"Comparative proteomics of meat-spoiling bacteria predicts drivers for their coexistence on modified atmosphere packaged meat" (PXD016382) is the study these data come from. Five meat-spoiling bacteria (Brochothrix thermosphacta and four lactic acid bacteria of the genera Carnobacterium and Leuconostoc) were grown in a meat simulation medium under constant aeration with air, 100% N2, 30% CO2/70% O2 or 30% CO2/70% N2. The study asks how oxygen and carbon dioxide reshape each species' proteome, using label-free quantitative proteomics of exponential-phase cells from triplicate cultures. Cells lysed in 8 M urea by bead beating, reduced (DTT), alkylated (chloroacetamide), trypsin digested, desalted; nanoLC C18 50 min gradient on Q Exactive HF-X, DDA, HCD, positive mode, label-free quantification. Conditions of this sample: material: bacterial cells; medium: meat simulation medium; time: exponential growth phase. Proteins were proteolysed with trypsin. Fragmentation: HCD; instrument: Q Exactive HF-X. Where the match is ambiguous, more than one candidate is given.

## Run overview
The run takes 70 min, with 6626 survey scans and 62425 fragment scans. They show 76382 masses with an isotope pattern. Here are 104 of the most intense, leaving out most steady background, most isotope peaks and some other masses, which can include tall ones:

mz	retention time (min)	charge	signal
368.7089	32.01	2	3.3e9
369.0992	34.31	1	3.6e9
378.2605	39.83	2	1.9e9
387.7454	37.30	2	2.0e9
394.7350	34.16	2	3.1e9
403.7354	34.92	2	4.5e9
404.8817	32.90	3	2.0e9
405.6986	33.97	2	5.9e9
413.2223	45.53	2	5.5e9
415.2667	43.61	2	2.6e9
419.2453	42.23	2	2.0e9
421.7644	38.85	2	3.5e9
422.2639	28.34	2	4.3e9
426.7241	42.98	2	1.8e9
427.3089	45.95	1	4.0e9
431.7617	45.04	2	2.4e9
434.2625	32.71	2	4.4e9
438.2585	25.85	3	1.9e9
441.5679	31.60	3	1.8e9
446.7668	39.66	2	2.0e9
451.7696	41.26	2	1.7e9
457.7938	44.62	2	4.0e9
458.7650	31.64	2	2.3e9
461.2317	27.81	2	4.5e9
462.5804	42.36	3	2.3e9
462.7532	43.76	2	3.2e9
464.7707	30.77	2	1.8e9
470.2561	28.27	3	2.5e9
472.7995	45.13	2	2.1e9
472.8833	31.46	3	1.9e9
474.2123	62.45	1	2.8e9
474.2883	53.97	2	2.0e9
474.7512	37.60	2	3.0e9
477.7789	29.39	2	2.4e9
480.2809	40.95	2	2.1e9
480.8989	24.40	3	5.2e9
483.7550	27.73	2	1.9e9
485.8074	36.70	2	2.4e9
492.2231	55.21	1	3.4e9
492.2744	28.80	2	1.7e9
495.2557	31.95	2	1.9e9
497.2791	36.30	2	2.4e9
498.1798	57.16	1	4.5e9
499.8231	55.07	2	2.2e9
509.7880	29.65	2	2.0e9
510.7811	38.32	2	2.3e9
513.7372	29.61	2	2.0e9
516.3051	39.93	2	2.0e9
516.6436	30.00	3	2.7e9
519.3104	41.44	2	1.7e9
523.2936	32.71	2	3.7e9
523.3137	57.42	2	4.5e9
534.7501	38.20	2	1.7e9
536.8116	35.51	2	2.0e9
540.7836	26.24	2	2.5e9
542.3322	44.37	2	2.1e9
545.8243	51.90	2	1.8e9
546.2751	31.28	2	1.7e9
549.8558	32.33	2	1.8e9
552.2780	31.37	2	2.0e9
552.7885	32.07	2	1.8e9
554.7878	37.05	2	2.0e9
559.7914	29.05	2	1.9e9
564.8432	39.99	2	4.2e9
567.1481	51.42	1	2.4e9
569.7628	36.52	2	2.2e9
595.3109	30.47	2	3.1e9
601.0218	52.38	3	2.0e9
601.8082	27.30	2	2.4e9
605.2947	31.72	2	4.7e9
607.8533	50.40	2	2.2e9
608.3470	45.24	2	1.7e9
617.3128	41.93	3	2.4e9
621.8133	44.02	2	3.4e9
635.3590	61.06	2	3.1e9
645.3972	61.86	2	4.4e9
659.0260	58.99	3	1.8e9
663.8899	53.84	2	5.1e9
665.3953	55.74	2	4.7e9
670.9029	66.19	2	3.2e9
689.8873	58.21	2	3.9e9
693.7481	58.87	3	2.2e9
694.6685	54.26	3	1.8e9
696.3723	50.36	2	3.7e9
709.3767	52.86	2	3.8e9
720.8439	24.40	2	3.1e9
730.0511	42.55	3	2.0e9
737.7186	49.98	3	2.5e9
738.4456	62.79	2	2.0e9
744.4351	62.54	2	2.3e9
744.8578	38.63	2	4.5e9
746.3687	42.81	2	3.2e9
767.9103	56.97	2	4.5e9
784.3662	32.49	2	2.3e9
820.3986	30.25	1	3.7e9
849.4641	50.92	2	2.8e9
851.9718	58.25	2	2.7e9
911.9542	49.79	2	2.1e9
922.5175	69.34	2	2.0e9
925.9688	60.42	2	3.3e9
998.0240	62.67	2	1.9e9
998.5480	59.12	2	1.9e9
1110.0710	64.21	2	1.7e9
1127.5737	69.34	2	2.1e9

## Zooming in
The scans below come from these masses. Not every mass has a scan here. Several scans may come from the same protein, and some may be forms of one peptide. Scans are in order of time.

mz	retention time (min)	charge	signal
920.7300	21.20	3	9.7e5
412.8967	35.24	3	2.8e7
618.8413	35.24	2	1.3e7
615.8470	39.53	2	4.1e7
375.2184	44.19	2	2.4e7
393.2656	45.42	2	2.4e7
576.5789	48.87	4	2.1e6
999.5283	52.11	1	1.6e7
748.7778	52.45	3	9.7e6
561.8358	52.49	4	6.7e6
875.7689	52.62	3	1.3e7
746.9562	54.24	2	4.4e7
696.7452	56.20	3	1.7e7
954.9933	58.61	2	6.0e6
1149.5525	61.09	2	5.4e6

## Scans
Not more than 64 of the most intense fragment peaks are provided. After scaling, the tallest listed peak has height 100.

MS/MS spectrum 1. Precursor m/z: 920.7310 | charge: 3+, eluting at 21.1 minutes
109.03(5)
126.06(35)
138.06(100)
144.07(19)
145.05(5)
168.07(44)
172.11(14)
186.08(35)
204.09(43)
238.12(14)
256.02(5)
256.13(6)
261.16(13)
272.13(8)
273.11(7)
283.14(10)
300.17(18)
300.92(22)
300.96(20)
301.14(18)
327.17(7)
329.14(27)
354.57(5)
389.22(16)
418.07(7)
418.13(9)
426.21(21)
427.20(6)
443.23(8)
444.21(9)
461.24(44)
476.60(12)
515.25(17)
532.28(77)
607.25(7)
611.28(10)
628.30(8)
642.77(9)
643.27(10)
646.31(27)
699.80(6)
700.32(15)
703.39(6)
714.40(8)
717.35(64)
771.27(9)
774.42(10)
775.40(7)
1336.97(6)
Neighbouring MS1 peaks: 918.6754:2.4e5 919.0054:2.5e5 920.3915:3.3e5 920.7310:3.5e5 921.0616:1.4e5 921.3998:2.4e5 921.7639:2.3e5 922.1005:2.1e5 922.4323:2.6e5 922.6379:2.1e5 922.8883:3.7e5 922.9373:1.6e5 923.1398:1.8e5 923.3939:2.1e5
Marked peaks: nothing assigned
Best match: none found

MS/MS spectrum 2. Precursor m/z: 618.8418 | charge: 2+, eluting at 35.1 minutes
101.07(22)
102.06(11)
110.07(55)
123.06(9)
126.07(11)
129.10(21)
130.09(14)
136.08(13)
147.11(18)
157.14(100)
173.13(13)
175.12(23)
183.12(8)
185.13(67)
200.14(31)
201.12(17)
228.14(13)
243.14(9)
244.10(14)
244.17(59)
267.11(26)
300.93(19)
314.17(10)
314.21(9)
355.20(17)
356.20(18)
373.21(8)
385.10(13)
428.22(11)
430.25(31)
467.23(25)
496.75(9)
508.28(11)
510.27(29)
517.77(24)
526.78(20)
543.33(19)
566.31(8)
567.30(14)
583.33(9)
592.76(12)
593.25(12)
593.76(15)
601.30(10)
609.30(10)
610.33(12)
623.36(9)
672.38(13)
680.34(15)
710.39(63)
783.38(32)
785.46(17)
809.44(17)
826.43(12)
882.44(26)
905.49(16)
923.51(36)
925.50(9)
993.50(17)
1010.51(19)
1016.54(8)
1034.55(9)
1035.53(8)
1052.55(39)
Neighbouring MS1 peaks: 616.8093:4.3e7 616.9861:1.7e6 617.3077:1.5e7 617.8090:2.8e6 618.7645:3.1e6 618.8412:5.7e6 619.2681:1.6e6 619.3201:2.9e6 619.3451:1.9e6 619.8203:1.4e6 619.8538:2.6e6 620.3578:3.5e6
Marked peaks:
  147.11 y1
  244.17 y2
  373.21 y3
  510.27 y4
  623.36 y5
  710.39 y6
  923.51 y8
  1052.55 y9
  526.78 y9 2+
  185.13 b2
  314.17 b3
  428.22 b4
  993.50 b9
  129.10 y1-H2O
  130.09 y1-NH3
  355.20 y3-H2O
  905.49 y8-H2O
  1034.55 y9-H2O
  1035.53 y9-NH3
  517.77 y9-H2O 2+
  157.14 a2
  610.33 prec-NH3 2+
  173.13 int SI-CO
  183.12 int SI-H2O
  201.12 int SI
  243.14 int LE
  244.10 int EN
  267.11 int HE
  467.23 int SIHE
  102.06 imm. E
  110.07 imm. H
Best match: ALENVSIHEPK [99%]
Apparently also in the isolation window: NLQVSEGTAYR (2+), giving y1 175.12, b2 228.14, b3 356.20, y7 783.38, y8 882.44, y9 1010.51

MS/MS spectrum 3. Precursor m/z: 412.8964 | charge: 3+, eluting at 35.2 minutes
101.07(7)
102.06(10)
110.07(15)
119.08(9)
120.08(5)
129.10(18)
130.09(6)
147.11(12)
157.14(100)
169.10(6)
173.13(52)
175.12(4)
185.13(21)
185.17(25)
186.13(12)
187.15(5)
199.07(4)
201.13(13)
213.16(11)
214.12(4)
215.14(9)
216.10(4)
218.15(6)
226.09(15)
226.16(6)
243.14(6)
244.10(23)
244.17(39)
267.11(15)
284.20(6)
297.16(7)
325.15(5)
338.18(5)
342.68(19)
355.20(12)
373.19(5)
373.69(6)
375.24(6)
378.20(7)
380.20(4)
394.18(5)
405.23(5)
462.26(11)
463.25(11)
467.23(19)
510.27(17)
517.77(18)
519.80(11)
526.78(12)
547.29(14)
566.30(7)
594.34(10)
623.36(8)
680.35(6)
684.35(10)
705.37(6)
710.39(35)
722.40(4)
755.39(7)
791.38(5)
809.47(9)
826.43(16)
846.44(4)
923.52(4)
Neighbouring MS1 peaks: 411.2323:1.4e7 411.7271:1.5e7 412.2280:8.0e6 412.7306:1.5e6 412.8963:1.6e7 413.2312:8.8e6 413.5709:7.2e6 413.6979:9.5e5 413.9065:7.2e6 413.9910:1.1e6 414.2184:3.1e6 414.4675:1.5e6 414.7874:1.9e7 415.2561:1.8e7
The same neutral mass as scan 2, at another charge and at about the same time. Shared peaks include scan 2's b2, y1, y2, y4, y5, y6, y8 and y9 2+.
Marked peaks:
  147.11 y1
  244.17 y2
  510.27 y4
  623.36 y5
  710.39 y6
  809.47 y7
  405.23 y7 2+
  923.52 y8
  462.26 y8 2+
  526.78 y9 2+
  185.13 b2
  129.10 y1-H2O
  130.09 y1-NH3
  226.16 y2-H2O
  355.20 y3-H2O
  517.77 y9-H2O 2+
  157.14 a2
  338.18 int SIH
  380.20 int IHE
  467.23 int SIHE
  102.06 imm. E
  110.07 imm. H
Best match: ALENVSIHEPK [99%]

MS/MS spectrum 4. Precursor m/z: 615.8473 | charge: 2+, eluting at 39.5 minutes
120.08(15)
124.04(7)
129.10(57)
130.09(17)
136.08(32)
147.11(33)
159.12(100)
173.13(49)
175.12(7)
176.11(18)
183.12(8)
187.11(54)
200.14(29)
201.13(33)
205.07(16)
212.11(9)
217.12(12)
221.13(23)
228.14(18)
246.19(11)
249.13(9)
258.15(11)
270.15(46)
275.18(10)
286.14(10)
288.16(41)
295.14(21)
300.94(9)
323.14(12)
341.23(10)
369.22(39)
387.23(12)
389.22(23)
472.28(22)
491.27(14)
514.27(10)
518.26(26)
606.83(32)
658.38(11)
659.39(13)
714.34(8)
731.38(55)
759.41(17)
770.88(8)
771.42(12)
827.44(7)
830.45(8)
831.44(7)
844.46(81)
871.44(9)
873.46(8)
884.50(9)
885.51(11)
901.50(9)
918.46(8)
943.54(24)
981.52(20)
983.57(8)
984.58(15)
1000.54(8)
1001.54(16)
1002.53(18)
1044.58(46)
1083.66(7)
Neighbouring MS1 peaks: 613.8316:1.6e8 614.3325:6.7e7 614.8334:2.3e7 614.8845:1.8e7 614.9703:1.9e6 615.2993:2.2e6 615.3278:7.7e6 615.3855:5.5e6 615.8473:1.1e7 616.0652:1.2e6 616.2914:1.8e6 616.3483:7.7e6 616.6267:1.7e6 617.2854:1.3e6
Marked peaks:
  147.11 y1
  275.18 y2
  389.22 y3
  518.26 y4
  731.38 y6
  844.46 y7
  943.54 y8
  1044.58 y9
  187.11 b2
  288.16 b3
  387.23 b4
  129.10 y1-H2O
  130.09 y1-NH3
  258.15 y2-NH3
  714.34 y6-NH3
  827.44 y7-NH3
  270.15 b3-H2O
  369.22 b4-H2O
  159.12 a2
  173.13 int VT-CO
  183.12 int VT-H2O
  200.14 int LN-CO
  201.13 int VT
  228.14 int LN
Best match: SVTVLNVENQK [99%]

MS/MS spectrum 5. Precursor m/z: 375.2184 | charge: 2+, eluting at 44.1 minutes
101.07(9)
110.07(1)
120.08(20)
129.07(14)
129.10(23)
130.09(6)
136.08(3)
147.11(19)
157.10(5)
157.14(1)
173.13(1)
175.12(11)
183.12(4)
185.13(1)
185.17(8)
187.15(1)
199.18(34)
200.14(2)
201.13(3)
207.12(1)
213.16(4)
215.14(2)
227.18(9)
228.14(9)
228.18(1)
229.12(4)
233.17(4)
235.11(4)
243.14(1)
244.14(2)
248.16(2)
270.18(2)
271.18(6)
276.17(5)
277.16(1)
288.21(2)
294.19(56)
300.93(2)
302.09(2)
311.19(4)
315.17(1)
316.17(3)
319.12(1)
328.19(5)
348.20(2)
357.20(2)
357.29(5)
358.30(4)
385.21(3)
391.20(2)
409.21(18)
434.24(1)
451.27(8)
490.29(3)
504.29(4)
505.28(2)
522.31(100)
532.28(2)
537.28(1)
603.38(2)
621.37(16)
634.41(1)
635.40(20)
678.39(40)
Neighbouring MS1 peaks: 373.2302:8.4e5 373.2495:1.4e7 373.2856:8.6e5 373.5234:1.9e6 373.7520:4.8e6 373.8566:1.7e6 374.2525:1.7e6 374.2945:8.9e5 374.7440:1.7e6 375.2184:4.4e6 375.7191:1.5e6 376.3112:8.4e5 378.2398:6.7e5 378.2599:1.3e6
Marked peaks:
  147.11 y1
  294.19 y2
  409.21 y3
  621.37 y5
  311.19 y5 2+
  678.39 y6
  129.07 b2
  228.14 b3
  129.10 y1-H2O
  130.09 y1-NH3
  276.17 y2-H2O
  277.16 y2-NH3
  391.20 y3-H2O
  504.29 y4-H2O
  101.07 a2
  200.14 a3
  157.10 int GV
  185.17 int VL-CO
  201.13 int LD-CO
  213.16 int VL
  229.12 int LD
  270.18 int GVL
  328.19 int VLD
  385.21 int GVLD
  120.08 imm. F
Best match: AGVLDFK [99%]

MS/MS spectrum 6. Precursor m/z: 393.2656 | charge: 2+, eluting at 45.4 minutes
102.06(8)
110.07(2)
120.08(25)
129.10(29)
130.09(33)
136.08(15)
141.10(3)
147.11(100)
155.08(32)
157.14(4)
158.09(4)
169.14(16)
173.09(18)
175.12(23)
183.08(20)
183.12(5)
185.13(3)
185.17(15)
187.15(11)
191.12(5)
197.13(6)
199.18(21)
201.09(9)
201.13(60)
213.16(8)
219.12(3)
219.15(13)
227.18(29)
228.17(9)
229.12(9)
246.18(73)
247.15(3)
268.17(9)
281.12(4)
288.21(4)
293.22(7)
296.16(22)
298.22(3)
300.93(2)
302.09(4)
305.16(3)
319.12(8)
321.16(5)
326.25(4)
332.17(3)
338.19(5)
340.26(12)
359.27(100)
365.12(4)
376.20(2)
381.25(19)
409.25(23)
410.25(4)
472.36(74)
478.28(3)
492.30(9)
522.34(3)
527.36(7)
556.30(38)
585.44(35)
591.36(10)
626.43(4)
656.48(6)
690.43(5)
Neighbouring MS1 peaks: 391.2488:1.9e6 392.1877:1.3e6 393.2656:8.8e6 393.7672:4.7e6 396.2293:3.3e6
Marked peaks:
  147.11 y1
  246.18 y2
  359.27 y3
  472.36 y4
  585.44 y5
  293.22 y5 2+
  656.48 y6
  129.10 y1-H2O
  130.09 y1-NH3
  228.17 y2-H2O
  183.08 b2-H2O
  296.16 b3-H2O
  409.25 b4-H2O
  522.34 b5-H2O
  102.06 a1
  173.09 a2
  157.14 int AL-CO
  185.13 int AL
  185.17 int LV-CO
  199.18 int LL-CO
  213.16 int LV
  227.18 int LL
  298.22 int ALL
  326.25 int LLV
  340.26 int LLL
Best match: EALLLVK [99%]

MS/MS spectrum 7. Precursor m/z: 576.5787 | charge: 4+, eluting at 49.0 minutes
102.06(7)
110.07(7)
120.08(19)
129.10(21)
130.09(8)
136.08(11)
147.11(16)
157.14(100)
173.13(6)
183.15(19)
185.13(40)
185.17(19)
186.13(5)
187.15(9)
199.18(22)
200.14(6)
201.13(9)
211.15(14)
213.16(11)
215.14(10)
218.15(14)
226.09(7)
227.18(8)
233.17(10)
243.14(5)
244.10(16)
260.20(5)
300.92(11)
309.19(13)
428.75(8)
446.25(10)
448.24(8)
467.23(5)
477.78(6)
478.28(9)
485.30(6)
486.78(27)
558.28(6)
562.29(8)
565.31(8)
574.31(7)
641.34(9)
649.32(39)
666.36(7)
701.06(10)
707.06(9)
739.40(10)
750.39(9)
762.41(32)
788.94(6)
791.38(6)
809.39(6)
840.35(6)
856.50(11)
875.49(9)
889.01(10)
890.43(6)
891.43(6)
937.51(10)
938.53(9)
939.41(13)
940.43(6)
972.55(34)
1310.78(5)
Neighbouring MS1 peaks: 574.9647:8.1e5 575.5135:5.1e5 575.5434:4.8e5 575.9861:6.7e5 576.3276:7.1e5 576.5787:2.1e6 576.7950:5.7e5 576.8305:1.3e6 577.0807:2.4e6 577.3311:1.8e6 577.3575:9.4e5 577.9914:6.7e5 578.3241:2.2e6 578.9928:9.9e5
Relative to scan 2, the neutral mass is about 1066.62 Da heavier. Recurring here: that scan's b2 and y1. Moved by the same mass: scan 2's y2 to 1310.78 (y12 here).
Marked peaks:
  147.11 y1
  218.15 y2
  448.24 y4
  562.29 y5
  649.32 y6
  762.41 y7
  875.49 y8
  972.55 y9
  486.78 y9 2+
  1310.78 y12
  788.94 y14 2+
  889.01 y16 2+
  707.06 y19 3+
  185.13 b2
  129.10 y1-H2O
  130.09 y1-NH3
  200.14 y2-H2O
  201.13 y2-NH3
  477.78 y9-H2O 2+
  157.14 a2
  183.15 int LP-CO
  199.18 int II-CO
  211.15 int LP
  215.14 int LE-CO
  226.09 int EN-H2O
  227.18 int II
  243.14 int LE
  244.10 int EN
  467.23 int SIHE
  102.06 imm. E
  110.07 imm. H
Best match: ALENVSIHEPKLPIISNTEAK [99%]

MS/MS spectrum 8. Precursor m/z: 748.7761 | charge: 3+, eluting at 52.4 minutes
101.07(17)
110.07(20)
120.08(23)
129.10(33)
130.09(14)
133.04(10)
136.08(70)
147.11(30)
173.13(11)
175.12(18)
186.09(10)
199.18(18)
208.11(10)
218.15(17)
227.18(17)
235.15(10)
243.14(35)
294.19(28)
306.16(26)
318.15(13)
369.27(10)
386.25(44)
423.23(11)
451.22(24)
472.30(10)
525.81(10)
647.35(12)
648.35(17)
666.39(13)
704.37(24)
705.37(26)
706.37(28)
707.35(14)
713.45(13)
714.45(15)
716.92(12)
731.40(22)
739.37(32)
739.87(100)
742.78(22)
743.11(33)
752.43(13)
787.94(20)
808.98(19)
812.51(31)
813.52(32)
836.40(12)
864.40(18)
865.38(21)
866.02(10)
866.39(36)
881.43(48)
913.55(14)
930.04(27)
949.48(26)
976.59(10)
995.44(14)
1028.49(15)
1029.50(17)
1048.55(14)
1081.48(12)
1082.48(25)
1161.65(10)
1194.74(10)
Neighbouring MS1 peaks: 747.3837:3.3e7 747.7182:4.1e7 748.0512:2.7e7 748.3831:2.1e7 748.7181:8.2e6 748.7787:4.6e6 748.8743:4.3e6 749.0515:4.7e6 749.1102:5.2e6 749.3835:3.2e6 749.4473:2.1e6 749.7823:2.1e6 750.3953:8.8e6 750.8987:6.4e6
Marked peaks:
  147.11 y1
  218.15 y2
  386.25 y4
  913.55 y9
  525.81 y10 2+
  369.27 b3
  666.39 b12 2+
  716.92 b13 2+
  752.43 b14 2+
  808.98 b15 2+
  930.04 b17 2+
  129.10 y1-H2O
  130.09 y1-NH3
  742.78 prec-H2O 3+
  743.11 prec-NH3 3+
  101.07 imm. Q
  110.07 imm. H
  120.08 imm. F
Best match: RVIPLQVSGPFHTALLEPAAK [90%]
Apparently also in the isolation window: KPVFLQVYGQSEC[Carbamidomethyl]GPMIMR (3+), giving y1 175.12, y2 306.16, b4 472.30, y5 647.35, y6 704.37, b6 713.45, y7 864.40

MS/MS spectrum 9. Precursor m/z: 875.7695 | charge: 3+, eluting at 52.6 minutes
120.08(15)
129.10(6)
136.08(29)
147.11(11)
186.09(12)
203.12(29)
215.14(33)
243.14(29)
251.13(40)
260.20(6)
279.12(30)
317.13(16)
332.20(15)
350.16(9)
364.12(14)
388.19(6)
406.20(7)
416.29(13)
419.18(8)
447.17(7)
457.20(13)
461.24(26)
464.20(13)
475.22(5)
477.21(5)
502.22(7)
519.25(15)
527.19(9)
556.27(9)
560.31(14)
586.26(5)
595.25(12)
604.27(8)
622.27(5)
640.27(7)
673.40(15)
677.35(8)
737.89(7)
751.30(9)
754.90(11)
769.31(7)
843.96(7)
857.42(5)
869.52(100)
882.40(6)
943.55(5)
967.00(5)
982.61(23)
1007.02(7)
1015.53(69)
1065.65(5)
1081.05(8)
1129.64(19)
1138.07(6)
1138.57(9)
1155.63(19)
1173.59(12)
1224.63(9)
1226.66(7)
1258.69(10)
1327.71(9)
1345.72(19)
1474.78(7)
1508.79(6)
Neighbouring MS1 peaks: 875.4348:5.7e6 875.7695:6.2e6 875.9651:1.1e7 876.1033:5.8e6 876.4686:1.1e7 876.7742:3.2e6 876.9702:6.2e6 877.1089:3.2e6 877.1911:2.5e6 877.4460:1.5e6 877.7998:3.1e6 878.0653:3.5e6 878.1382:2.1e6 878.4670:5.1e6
Marked peaks: nothing assigned
Best match: no peptide assigned

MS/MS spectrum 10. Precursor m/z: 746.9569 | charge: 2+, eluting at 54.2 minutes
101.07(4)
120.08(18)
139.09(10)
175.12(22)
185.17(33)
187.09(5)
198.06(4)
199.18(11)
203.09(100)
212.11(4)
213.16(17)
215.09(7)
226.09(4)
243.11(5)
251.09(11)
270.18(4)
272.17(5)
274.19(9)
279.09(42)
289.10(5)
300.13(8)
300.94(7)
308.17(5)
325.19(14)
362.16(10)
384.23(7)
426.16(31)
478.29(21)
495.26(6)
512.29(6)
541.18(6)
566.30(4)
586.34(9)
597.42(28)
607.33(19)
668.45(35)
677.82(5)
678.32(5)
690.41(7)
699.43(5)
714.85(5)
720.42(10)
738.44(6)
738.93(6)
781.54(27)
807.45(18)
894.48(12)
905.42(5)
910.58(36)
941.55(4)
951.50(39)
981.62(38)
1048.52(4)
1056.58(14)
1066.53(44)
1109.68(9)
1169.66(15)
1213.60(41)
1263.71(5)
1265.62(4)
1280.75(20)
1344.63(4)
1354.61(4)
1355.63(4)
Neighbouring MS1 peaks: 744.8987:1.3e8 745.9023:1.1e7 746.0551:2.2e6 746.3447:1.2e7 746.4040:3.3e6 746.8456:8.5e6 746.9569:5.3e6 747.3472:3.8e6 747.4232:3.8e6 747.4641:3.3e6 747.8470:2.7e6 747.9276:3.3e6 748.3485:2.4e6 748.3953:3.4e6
Marked peaks:
  175.12 y1
  274.19 y2
  597.42 y5
  668.45 y6
  781.54 y7
  910.58 y8
  981.62 y9
  1109.68 y10
  1280.75 y12
  213.16 b2
  270.18 b3
  384.23 b4
  512.29 b5
  495.26 b5-NH3
  566.30 b6-NH3
  807.45 b8-H2O
  185.17 a2
  738.44 prec-NH3 2+
  101.07 imm. Q
Best match: VIGNQAEIAPLLVR [99%]
Apparently also in the isolation window: M[Oxidation]MFDGSSIEGFVR (2+), giving b2 279.09, b3 426.16, y4 478.29, b4 541.18, y5 607.33, y6 720.42, y8 894.48, y9 951.50, y10 1066.53, y11 1213.60, y12 1344.63

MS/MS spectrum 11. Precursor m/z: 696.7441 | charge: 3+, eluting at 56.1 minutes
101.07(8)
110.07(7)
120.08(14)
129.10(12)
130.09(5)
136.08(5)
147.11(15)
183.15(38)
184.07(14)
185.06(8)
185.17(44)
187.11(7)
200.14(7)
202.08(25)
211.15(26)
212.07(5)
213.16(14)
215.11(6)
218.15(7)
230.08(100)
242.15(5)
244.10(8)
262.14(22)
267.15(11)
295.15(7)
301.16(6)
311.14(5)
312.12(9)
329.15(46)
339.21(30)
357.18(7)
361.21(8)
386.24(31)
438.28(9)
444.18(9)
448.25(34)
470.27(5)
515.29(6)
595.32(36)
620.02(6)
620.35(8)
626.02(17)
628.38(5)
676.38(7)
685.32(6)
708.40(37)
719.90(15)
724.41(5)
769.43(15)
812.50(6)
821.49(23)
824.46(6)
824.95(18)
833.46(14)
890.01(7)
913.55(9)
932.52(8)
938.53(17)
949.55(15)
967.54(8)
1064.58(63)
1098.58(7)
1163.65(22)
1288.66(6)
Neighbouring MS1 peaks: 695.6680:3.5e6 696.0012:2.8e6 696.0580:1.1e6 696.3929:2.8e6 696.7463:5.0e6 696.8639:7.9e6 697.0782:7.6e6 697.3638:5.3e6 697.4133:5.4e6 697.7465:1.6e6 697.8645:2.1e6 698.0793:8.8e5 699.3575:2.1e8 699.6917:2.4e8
Relative to scan 8, the neutral mass is about 156.10 Da lighter. Shared peaks include that scan's y1, y2, y4 and y9.
Marked peaks:
  147.11 y1
  218.15 y2
  386.24 y4
  515.29 y5
  628.38 y6
  812.50 y8
  913.55 y9
  676.38 y13 2+
  719.90 y14 2+
  769.43 y15 2+
  833.46 y16 2+
  890.01 y17 2+
  938.53 y18 2+
  626.02 y18 3+
  213.16 b2
  129.10 y1-H2O
  130.09 y1-NH3
  200.14 y2-H2O
  824.46 y16-H2O 2+
  824.95 y16-NH3 2+
  185.17 a2
  339.21 int PLQ
  438.28 int PLQV
  101.07 imm. Q
  110.07 imm. H
  120.08 imm. F
Best match: VIPLQVSGPFHTALLEPAAK [99%]
Apparently also in the isolation window: NDVDQLLFSVDK (2+), giving b2 230.08, y2 262.14, b3 329.15, y3 361.21, b4 444.18, y4 448.25, y5 595.32, b6 685.32, y6 708.40, y7 821.49, y8 949.55, y9 1064.58, y10 1163.65

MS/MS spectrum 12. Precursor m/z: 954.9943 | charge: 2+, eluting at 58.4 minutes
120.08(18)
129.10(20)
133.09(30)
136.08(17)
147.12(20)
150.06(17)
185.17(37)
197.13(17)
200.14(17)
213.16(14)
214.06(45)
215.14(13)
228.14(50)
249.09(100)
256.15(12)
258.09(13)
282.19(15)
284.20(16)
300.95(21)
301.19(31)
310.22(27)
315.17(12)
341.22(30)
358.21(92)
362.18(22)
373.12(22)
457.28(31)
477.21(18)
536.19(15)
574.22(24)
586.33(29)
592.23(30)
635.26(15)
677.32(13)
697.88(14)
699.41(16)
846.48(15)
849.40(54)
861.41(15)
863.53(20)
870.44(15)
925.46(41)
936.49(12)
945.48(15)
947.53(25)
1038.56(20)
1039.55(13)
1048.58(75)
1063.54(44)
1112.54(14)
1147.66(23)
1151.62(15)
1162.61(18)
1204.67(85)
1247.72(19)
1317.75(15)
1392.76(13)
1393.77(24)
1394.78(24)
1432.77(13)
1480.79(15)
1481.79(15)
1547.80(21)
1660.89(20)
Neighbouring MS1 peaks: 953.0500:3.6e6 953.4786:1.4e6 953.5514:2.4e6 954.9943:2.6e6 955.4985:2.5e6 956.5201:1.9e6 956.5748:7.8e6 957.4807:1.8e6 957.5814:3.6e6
Marked peaks:
  147.12 y1
  301.19 y3
  358.21 y4
  457.28 y5
  586.33 y6
  699.41 y7
  846.48 y8
  947.53 y9
  1048.58 y10
  1147.66 y11
  1204.67 y12
  1317.75 y13
  1432.77 y14
  1547.80 y15
  1660.89 y16
  249.09 b2
  362.18 b3
  477.21 b4
  592.23 b5
  861.41 b8
  129.10 y1-H2O
  574.22 b5-H2O
  120.08 imm. F
Best match: TM[Oxidation]IDDLGVTTFIEVGPGK [99%]

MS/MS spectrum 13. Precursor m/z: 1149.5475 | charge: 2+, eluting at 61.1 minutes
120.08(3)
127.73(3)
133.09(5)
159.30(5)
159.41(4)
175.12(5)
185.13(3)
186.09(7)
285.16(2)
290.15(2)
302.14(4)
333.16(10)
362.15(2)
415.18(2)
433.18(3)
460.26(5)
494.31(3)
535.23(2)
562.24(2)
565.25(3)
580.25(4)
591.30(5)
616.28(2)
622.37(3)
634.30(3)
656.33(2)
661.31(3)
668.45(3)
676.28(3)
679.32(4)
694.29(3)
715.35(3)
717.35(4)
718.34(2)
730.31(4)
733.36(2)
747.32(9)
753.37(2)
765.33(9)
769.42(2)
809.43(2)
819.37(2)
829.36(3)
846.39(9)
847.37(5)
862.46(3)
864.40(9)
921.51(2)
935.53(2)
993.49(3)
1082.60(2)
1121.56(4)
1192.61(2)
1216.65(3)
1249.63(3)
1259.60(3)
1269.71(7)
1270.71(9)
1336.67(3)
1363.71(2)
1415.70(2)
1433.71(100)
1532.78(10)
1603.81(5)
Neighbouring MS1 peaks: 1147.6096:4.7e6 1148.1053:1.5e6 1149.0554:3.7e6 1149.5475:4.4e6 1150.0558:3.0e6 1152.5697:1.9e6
Marked peaks:
  175.12 y1
  290.15 y2
  460.26 y4
  591.30 y5
  862.46 y8
  993.49 y9
  1121.56 y11
  1249.63 y13
  1433.71 y15
  1532.78 y16
  1603.81 y17
  186.09 b2
  333.16 b3
  565.25 b5
  694.29 b6
  765.33 b7
  864.40 b8
  1415.70 y15-H2O
  676.28 b6-H2O
  747.32 b7-H2O
  846.39 b8-H2O
  847.37 b8-NH3
  185.13 int AI
  302.14 int TEA
  433.18 int MTEA
  120.08 imm. F
Best match: GQFMTEAVPSGAGAMSAIMGLDR at M+1 [90%]

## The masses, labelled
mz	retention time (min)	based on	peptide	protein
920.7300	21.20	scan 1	unassigned	-
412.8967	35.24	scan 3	ALENVSIHEPK	fabD
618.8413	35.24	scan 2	ALENVSIHEPK	fabD
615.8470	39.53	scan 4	SVTVLNVENQK	fabD
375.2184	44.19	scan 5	AGVLDFK	fabD
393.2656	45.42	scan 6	EALLLVK	fabD
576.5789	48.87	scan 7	ALENVSIHEPKLPIISNTEAK	fabD
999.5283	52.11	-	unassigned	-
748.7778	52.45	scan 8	RVIPLQVSGPFHTALLEPAAK	fabD
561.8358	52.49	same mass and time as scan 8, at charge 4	RVIPLQVSGPFHTALLEPAAK	fabD
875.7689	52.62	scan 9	unassigned	-
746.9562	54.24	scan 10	VIGNQAEIAPLLVR	fabD
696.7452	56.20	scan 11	VIPLQVSGPFHTALLEPAAK	fabD
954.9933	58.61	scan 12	TM[Oxidation]IDDLGVTTFIEVGPGK	fabD
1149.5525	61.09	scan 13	GQFMTEAVPSGAGAMSAIMGLDR at M+1	fabD

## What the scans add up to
- Scans 2, 3, 4, 5, 6, 7, 8, 10, 11, 12 and 13: 10 peptides of Malonyl CoA-acyl carrier protein transacylase (fabD, A0AAW9K019). These scans cover residues 99-112, 115-137, 187-207, 212-246, 260-277 and 289-299 of its 311 residues.